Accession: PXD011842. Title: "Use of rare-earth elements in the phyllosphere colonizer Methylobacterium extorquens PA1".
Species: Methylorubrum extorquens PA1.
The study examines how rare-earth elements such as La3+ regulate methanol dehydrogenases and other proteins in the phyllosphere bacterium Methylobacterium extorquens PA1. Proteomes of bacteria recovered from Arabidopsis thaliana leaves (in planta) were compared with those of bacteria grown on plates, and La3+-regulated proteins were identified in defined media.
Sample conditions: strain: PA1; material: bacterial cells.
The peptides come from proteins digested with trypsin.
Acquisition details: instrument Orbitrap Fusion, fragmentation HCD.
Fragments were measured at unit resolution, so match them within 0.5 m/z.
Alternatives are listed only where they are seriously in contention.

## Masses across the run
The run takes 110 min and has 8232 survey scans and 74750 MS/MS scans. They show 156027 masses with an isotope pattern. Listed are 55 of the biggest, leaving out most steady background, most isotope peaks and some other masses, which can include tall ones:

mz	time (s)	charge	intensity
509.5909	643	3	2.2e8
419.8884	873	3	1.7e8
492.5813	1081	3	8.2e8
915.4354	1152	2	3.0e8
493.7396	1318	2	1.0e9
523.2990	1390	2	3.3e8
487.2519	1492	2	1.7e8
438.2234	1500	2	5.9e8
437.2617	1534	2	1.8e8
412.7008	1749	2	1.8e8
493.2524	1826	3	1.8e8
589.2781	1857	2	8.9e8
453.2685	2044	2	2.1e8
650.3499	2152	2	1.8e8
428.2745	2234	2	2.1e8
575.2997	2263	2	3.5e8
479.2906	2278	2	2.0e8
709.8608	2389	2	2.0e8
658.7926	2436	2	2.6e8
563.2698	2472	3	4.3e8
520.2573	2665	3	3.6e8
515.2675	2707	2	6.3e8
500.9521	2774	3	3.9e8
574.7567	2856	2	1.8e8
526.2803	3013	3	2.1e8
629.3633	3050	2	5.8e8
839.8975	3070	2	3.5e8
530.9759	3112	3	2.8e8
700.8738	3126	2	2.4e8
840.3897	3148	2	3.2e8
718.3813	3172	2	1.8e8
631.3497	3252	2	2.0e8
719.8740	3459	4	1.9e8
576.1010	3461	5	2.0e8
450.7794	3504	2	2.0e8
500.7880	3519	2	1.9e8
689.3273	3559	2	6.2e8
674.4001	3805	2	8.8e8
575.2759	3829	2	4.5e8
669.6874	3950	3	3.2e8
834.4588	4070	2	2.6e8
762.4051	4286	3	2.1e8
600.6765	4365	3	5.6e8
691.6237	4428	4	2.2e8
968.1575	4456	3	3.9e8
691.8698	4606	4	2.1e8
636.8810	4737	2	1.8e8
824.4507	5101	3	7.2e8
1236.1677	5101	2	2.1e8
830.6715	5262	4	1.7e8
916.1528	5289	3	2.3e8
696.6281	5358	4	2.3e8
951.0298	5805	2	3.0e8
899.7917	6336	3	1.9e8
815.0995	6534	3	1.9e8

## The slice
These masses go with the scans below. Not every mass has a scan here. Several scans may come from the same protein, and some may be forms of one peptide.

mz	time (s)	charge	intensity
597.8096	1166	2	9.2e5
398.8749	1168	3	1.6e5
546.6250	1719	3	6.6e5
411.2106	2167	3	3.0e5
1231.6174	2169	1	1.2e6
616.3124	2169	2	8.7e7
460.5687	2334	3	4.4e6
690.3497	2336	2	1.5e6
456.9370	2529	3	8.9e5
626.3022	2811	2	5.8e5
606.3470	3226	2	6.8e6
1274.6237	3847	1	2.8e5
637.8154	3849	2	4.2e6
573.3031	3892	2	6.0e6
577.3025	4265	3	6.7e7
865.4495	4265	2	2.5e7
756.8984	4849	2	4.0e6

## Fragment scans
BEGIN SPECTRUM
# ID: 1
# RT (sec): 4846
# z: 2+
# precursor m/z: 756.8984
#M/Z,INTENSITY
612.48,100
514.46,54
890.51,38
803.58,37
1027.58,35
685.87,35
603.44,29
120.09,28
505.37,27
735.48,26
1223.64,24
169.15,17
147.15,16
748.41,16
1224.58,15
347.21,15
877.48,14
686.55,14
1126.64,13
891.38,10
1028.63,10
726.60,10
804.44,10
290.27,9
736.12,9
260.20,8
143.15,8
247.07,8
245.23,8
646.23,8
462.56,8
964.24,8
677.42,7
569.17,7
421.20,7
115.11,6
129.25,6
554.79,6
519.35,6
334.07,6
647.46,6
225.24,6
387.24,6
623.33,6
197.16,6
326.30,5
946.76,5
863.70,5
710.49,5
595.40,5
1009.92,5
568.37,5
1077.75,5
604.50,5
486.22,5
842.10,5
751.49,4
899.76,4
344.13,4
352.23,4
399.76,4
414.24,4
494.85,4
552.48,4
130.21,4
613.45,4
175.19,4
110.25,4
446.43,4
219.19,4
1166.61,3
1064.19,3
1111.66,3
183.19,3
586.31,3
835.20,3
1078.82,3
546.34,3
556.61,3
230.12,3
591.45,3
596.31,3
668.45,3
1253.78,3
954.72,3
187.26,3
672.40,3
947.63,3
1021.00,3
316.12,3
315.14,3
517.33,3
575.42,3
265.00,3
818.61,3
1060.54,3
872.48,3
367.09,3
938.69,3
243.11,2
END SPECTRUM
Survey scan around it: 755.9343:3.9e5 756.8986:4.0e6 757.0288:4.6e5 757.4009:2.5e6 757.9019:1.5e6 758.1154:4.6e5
Peak labels: 147.15: y1, 260.20: y2, 347.21: y3, 575.42: y5, 803.58: y7, 890.51: y8, 1027.58: y9, 514.46: y9++, 1126.64: y10, 1223.64: y11, 612.48: y11++, 685.87: y12++, 143.15: b1, 290.27: b2, 387.24: b3, 486.22: b4, 623.33: b5, 710.49: b6, 1166.61: b10, 1253.78: b11, 872.48: y8-H2O, 505.37: y9-H2O++, 603.44: y11-H2O++, 115.11: a1, 595.40: a5, 110.25: imm H, 120.09: imm F, 804.44: y7 13C, 891.38: y8 13C, 1028.63: y9 13C, 1224.58: y11 13C
Top candidate: [+43.0058]-VFPVHSPMIDSIK (prob. 90%)
From: Large ribosomal subunit protein bL19 (rplS, A9W963, Methylorubrum extorquens)

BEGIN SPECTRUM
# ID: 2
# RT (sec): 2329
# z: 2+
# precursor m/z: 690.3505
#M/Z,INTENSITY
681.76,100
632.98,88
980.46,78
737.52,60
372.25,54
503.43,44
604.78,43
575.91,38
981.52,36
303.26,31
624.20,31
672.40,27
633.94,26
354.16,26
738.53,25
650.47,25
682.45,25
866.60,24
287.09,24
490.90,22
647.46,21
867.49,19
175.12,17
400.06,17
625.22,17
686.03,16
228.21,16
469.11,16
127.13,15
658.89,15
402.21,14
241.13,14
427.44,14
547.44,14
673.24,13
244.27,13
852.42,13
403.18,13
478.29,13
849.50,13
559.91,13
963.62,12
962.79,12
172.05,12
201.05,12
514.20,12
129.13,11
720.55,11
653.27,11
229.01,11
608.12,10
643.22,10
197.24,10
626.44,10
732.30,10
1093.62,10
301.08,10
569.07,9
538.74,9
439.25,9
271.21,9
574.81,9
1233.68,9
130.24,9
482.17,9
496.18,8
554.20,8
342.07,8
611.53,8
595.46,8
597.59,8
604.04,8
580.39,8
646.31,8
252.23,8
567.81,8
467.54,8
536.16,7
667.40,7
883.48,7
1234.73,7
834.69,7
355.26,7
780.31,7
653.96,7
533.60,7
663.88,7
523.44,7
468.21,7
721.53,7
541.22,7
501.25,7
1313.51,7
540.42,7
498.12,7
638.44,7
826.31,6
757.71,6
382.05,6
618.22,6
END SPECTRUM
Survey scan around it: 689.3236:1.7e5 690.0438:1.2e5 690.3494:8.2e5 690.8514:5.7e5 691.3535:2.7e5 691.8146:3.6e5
Peak labels: 303.26: y2, 402.21: y3, 503.43: y4, 650.47: y5, 737.52: y6, 866.60: y7, 980.46: y8, 490.90: y8++, 1093.62: y9, 547.44: y9++, 575.91: y10++, 604.78: y11++, 632.98: y12++, 287.09: b4, 400.06: b5, 514.20: b6, 643.22: b7, 1233.68: b12, 129.13: y1-H2O, 720.55: y6-NH3, 963.62: y8-NH3, 382.05: b5-H2O, 496.18: b6-H2O, 372.25: a5, 849.50: y7-NH3 or a9, 681.76: precursor-H2O++, 721.53: y6-NH3 13C, 738.53: y6 13C, 981.52: y8 13C, 1234.73: b12 13C
Top candidate: N[+0.9840]GGGLNESFTVRK (prob. 98%)
From: Large ribosomal subunit protein bL19 (rplS, A9W963, Methylorubrum extorquens)

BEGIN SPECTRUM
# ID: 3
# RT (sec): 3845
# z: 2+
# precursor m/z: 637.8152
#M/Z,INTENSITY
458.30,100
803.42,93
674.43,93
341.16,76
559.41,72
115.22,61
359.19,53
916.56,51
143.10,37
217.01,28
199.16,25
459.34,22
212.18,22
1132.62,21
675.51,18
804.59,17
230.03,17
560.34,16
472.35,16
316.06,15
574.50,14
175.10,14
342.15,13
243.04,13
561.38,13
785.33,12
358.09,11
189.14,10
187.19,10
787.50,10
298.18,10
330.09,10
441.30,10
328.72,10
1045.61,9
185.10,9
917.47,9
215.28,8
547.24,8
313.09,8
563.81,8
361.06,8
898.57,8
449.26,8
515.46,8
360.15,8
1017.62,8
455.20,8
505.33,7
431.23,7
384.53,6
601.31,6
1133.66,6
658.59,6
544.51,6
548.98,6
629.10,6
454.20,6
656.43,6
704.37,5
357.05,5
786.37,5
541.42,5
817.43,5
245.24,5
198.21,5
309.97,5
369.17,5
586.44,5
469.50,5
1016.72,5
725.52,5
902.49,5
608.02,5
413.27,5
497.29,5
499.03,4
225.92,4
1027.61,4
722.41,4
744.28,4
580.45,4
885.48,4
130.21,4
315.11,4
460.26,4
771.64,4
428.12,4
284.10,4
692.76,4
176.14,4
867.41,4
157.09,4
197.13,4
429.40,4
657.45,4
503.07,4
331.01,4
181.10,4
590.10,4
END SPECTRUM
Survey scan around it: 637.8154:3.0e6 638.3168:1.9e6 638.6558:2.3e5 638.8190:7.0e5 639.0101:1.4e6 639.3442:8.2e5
Peak labels: 175.10: y1, 361.06: y3, 458.30: y4, 559.41: y5, 674.43: y6, 803.42: y7, 916.56: y8, 1045.61: y9, 1132.62: y10, 143.10: b1, 230.03: b2, 359.19: b3, 472.35: b4, 601.31: b5, 817.43: b7, 157.09: y1-H2O, 441.30: y4-NH3, 541.42: y5-H2O, 656.43: y6-H2O, 785.33: y7-H2O, 898.57: y8-H2O, 1027.61: y9-H2O, 212.18: b2-H2O, 341.16: b3-H2O, 454.20: b4-H2O, 115.22: a1, 360.15: b3 13C, 459.34: y4 13C, 560.34: y5 13C, 675.51: y6 13C, 804.59: y7 13C, 917.47: y8 13C, 1133.66: y10 13C
Top candidate: [+43.0058]-VSELEDTPSVR (prob. 85%)
From: Large ribosomal subunit protein uL30 (rpmD, A9W4S2, Methylorubrum extorquens)

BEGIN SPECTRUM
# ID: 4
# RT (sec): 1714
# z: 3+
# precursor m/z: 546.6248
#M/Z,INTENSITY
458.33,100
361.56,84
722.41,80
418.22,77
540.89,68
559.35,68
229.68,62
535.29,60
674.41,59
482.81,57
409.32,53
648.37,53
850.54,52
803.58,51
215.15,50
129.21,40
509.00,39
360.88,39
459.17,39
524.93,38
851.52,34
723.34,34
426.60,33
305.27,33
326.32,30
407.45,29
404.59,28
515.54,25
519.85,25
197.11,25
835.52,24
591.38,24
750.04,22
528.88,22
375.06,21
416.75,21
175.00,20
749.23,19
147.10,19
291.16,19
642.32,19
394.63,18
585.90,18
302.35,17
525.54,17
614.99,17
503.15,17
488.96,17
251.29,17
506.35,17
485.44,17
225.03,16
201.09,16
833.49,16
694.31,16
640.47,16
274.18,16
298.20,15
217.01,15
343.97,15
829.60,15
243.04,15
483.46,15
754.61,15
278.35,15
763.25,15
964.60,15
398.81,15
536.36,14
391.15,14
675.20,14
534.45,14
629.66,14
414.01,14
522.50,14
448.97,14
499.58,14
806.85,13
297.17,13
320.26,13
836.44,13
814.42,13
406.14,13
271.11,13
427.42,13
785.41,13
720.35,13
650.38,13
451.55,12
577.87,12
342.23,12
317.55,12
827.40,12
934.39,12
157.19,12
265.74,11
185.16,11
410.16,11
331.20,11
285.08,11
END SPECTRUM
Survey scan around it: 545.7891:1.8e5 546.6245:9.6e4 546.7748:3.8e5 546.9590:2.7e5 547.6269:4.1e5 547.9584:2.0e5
Against scan 3, the neutral mass is about 363.24 Da heavier. The peaks in common include scan 3's y4, y5, y6 and y7. Moved by the same mass: scan 3's b1 to 506.35 (b4 here), b3 to 722.41 (b6 here), b4 to 835.52 (b7 here), b5 to 964.60 (b8 here).
Peak labels: 274.18: y2, 458.33: y4, 229.68: y4++, 559.35: y5, 674.41: y6, 803.58: y7, 509.00: y13+++, 251.29: b2, 506.35: b4, 722.41: b6, 835.52: b7, 418.22: b7++, 964.60: b8, 482.81: b8++, 360.88: b9+++, 157.19: y1-H2O, 459.17: y4 13C, 723.34: b6 13C, 836.44: b7 13C
Top candidate: LHRVSELEDTPSVR (prob. 99%)
From: Large ribosomal subunit protein uL30 (rpmD, A9W4S2, Methylorubrum extorquens)

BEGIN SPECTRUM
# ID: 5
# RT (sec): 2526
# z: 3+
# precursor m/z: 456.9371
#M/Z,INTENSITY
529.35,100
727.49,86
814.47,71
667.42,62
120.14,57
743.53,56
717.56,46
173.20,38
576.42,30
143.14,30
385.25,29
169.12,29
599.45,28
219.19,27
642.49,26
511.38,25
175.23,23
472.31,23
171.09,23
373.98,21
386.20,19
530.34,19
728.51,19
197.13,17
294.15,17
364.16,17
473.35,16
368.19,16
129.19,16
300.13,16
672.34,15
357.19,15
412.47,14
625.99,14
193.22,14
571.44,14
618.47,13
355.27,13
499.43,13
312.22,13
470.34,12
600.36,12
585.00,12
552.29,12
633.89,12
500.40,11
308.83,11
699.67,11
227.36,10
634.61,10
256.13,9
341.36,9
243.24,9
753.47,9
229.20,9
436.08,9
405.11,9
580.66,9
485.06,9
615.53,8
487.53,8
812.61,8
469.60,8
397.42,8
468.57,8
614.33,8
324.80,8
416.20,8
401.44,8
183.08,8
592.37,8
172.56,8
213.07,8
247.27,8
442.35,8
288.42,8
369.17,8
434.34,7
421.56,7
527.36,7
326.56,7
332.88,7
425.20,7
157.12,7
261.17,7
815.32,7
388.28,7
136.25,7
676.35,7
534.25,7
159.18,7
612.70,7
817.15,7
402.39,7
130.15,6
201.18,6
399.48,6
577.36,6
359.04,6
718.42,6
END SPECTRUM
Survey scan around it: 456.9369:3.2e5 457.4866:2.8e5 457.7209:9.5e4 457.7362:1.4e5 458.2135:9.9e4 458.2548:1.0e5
Peak labels: 175.23: y1, 288.42: y2, 385.25: y3, 472.31: y4, 529.35: y5, 642.49: y6, 585.00: y10++, 634.61: y11++, 201.18: b2, 470.34: b4, 599.45: b5, 727.49: b6, 511.38: y5-H2O, 173.20: a2, 571.44: a5, 530.34: y5 13C, 600.36: b5 13C, 728.51: b6 13C
Top candidate: TVRIEQIGSPIR (prob. 99%)
From: Large ribosomal subunit protein uL30 (rpmD, A9W4S2, Methylorubrum extorquens)

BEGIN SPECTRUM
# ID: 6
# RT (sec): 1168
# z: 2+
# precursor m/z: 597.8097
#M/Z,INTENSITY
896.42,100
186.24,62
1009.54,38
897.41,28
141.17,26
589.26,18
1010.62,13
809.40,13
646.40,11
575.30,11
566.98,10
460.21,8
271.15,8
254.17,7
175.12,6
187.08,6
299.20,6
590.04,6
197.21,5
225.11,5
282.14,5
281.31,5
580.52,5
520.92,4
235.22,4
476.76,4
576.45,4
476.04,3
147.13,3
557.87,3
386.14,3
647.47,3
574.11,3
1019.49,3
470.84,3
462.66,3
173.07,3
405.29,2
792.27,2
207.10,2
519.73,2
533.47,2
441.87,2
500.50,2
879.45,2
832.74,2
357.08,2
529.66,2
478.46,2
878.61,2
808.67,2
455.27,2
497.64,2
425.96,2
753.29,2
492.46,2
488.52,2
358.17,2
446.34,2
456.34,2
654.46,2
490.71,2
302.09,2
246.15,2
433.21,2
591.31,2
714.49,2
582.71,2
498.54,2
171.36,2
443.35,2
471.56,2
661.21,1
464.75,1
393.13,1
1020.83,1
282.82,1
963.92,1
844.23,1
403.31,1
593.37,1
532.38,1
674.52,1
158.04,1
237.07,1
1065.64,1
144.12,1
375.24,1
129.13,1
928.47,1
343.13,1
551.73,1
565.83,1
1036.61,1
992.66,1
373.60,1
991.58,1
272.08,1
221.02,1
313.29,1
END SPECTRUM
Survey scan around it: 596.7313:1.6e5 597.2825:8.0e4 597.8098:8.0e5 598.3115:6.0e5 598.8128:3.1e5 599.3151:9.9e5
Peak labels: 175.12: y1, 460.21: y4, 646.40: y6, 809.40: y7, 405.29: y7++, 896.42: y8, 1009.54: y9, 186.24: b1, 299.20: b2, 879.45: y8-NH3, 281.31: b2-H2O, 282.14: b2-NH3, 271.15: a2, 647.47: y6 13C, 897.41: y8 13C, 1010.62: y9 13C
Top candidate: [+57.0215]-KISYGEGVER (prob. 90%)
From: Large ribosomal subunit protein bL19 (rplS, A9W963, Methylorubrum extorquens)

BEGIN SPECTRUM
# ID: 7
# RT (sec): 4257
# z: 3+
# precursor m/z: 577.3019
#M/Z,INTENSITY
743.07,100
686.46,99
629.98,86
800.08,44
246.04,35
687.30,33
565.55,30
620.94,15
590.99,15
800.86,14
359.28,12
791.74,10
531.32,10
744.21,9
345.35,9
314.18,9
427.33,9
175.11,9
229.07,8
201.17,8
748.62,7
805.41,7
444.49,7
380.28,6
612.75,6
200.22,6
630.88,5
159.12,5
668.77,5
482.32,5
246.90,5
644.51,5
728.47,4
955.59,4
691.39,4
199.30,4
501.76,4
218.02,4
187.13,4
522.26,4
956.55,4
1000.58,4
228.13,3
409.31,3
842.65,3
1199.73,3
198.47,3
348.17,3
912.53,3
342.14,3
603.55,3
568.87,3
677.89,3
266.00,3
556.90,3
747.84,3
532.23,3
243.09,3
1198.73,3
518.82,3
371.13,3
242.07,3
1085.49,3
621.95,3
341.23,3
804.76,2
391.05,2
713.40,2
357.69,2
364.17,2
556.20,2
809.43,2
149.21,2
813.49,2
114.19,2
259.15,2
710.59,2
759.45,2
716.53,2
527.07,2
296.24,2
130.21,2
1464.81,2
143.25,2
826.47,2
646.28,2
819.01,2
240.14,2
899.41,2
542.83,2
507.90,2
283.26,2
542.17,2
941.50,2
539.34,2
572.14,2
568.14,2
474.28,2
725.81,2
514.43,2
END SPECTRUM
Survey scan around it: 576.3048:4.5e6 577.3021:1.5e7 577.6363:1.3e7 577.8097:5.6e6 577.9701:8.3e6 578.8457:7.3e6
Peak labels: 175.11: y1, 345.35: y3, 474.28: y4, 759.45: y6, 565.55: y9++, 629.98: y10++, 686.46: y11++, 800.08: y13++, 359.28: b3, 620.94: y10-H2O++, 791.74: y13-NH3++, 341.23: b3-H2O, 342.14: b3-NH3, 218.02: a2, 229.07: b2-NH3 or y2-NH3, 246.04: y2 or b2, 743.07: y12++ or b12++
Top candidate: MNIIEQLEREEVAR (prob. 99%)
From: Large ribosomal subunit protein bL19 (rplS, A9W963, Methylorubrum extorquens)

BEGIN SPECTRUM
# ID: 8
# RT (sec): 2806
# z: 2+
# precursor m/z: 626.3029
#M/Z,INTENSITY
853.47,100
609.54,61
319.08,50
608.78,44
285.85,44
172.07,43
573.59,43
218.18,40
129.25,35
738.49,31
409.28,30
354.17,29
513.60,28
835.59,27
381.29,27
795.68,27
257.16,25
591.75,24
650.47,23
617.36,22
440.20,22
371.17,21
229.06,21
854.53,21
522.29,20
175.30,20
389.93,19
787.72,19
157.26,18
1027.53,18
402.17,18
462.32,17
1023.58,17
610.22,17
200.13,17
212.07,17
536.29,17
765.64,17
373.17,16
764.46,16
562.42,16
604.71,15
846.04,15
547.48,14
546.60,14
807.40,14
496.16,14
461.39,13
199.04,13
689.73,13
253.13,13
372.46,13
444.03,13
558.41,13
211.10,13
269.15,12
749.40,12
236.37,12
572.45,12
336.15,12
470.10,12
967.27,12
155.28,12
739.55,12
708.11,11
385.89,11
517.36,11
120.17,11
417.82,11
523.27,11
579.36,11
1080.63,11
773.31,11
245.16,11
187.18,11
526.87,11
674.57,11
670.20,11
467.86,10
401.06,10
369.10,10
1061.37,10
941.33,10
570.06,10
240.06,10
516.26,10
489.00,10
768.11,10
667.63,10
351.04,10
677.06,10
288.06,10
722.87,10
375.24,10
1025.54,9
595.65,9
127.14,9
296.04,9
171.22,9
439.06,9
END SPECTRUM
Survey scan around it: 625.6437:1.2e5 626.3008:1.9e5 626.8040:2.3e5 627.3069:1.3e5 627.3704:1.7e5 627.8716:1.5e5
Compared with scan 2, the neutral mass is about 128.10 Da lighter. Moved by the same mass: scan 2's y2 to 175.30 (y1 here), y4 to 375.24 (y3 here), y5 to 522.29 (y4 here), y6 to 609.54 (y5 here), y7 to 738.49 (y6 here).
Peak labels: 175.30: y1, 375.24: y3, 522.29: y4, 609.54: y5, 738.49: y6, 853.47: y7, 1023.58: y9, 1080.63: y10, 172.07: b2, 229.06: b3, 285.85: b4, 211.10: b3-H2O, 212.07: b3-NH3, 269.15: b4-NH3, 381.29: b5-H2O, 496.16: b6-H2O, 371.17: a5, 617.36: precursor-H2O++, 120.17: imm F, 739.55: y6 13C, 854.53: y7 13C
Top candidate: NGGGLN[+0.9840]ESFTVR (prob. 95%)
From: Large ribosomal subunit protein bL19 (rplS, A9W963, Methylorubrum extorquens)

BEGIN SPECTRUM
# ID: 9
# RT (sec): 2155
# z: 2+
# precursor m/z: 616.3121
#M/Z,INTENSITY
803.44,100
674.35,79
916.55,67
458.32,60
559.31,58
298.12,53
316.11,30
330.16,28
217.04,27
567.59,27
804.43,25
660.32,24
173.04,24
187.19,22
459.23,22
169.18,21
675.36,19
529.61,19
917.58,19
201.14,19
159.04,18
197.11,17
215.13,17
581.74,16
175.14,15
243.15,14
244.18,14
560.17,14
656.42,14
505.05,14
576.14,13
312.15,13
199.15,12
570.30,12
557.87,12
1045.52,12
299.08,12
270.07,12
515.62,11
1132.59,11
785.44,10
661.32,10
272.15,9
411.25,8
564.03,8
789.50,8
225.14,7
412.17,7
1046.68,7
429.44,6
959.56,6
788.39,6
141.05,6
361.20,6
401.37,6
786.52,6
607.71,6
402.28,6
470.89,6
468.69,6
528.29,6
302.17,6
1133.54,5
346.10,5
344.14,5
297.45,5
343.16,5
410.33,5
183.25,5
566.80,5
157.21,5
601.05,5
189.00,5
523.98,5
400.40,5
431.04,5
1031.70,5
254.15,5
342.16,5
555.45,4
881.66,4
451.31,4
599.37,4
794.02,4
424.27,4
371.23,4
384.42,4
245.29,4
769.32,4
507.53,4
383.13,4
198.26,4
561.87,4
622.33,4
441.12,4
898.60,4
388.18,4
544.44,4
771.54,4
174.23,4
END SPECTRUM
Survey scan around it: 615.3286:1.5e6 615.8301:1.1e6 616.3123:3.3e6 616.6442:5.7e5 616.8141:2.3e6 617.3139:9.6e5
Compared with scan 3, the neutral mass is about 43.01 Da lighter. Shared peaks include scan 3's y3, y4, y5, y6, y7, y8, y9 and y10. Shifted by that mass: that scan's b2 to 187.19, b3 to 316.11.
Peak labels: 175.14: y1, 361.20: y3, 458.32: y4, 559.31: y5, 674.35: y6, 803.44: y7, 916.55: y8, 1045.52: y9, 1132.59: y10, 566.80: y10++, 187.19: b2, 316.11: b3, 157.21: y1-H2O, 785.44: y7-H2O, 169.18: b2-H2O, 298.12: b3-H2O, 411.25: b4-H2O, 459.23: y4 13C, 560.17: y5 13C, 675.36: y6 13C, 786.52: y7-H2O 13C, 804.43: y7 13C, 917.58: y8 13C, 1046.68: y9 13C, 1133.54: y10 13C
Top candidate: VSELEDTPSVR (prob. 99%)
From: Large ribosomal subunit protein uL30 (rpmD, A9W4S2, Methylorubrum extorquens)

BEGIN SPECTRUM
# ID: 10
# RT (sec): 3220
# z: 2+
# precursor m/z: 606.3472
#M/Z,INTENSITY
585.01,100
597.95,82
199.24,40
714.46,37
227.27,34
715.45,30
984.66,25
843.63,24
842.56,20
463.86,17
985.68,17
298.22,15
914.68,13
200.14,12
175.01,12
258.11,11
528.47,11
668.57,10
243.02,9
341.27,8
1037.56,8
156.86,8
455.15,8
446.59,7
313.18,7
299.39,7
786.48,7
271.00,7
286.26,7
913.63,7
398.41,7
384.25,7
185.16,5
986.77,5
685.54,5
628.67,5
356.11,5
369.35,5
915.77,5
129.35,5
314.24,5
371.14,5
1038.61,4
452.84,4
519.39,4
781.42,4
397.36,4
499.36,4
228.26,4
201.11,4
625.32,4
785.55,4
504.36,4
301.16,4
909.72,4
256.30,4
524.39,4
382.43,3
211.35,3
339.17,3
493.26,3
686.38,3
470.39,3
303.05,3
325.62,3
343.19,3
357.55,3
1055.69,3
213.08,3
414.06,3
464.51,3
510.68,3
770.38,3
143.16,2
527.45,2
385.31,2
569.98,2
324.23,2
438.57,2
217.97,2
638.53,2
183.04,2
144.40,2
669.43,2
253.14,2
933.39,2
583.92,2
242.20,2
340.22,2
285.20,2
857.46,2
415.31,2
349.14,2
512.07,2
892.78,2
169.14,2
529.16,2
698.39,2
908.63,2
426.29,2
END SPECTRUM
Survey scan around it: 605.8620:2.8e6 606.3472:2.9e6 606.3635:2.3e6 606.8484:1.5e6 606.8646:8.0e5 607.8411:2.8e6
Peak labels: 175.01: y1, 463.86: y8++, 528.47: y9++, 414.06: b3, 313.18: y2-H2O, 781.42: y7-NH3, 258.11: a2
Top candidate: [+43.0058]-IEQIGSPIRR (prob. 85%)
From: Large ribosomal subunit protein uL30 (rpmD, A9W4S2, Methylorubrum extorquens)

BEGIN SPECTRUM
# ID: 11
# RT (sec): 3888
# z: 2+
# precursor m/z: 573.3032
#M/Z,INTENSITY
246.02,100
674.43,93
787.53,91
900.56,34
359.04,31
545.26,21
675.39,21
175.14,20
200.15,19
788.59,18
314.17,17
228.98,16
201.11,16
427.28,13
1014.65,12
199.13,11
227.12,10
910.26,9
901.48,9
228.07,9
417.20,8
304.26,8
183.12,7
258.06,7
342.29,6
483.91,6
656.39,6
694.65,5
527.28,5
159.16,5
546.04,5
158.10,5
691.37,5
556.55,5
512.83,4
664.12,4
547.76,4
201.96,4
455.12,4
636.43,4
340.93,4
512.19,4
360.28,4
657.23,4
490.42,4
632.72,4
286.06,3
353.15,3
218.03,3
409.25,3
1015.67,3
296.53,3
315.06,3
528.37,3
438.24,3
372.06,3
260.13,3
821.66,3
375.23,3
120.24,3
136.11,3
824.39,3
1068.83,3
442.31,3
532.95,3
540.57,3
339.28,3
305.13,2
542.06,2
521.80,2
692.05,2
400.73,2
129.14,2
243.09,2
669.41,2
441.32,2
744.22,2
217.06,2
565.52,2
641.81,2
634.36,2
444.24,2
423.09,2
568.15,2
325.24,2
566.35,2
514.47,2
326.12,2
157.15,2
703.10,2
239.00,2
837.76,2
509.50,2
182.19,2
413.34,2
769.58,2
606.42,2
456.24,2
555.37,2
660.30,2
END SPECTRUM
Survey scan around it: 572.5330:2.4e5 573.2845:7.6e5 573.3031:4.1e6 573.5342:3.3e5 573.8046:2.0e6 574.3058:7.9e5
Peak labels: 175.14: y1, 304.26: y2, 417.20: y3, 545.26: y4, 674.43: y5, 787.53: y6, 900.56: y7, 1014.65: y8, 246.02: b2, 359.04: b3, 157.15: y1-H2O, 158.10: y1-NH3, 527.28: y4-H2O, 656.39: y5-H2O, 228.98: b2-NH3, 342.29: b3-NH3, 824.39: b7-H2O, 218.03: a2, 675.39: y5 13C, 788.59: y6 13C, 901.48: y7 13C, 1015.67: y8 13C
Top candidate: MNIIEQLER (prob. 99%)
From: Large ribosomal subunit protein bL19 (rplS, A9W963, Methylorubrum extorquens)

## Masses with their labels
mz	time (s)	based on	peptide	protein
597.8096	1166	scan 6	[+57.0215]-KISYGEGVER	rplS
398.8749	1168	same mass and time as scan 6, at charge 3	[+57.0215]-KISYGEGVER	rplS
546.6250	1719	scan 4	LHRVSELEDTPSVR	rpmD
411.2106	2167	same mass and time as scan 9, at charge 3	VSELEDTPSVR	rpmD
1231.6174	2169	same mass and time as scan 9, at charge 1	VSELEDTPSVR	rpmD
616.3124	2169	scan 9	VSELEDTPSVR	rpmD
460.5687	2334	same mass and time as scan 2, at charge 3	N[+0.9840]GGGLNESFTVRK	rplS
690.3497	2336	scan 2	N[+0.9840]GGGLNESFTVRK	rplS
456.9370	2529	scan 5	TVRIEQIGSPIR	rpmD
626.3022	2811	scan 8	NGGGLN[+0.9840]ESFTVR	rplS
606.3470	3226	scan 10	[+43.0058]-IEQIGSPIRR	rpmD
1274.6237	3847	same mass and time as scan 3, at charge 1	[+43.0058]-VSELEDTPSVR	rpmD
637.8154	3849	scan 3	[+43.0058]-VSELEDTPSVR	rpmD
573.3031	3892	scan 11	MNIIEQLER	rplS
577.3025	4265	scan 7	MNIIEQLEREEVAR	rplS
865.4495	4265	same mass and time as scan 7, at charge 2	MNIIEQLEREEVAR	rplS
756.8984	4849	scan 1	[+43.0058]-VFPVHSPMIDSIK	rplS

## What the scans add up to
- Scans 1, 2, 6, 7, 8 and 11: 6 peptides of Large ribosomal subunit protein bL19 (rplS, A9W963, Methylorubrum extorquens). These scans cover residues 1-14 and 53-87 of its 134 residues.
- Scans 3, 4, 5, 9 and 10: 4 peptides of Large ribosomal subunit protein uL30 (rpmD, A9W4S2, Methylorubrum extorquens). These scans cover residues 5-17 and 33-46 of its 64 residues.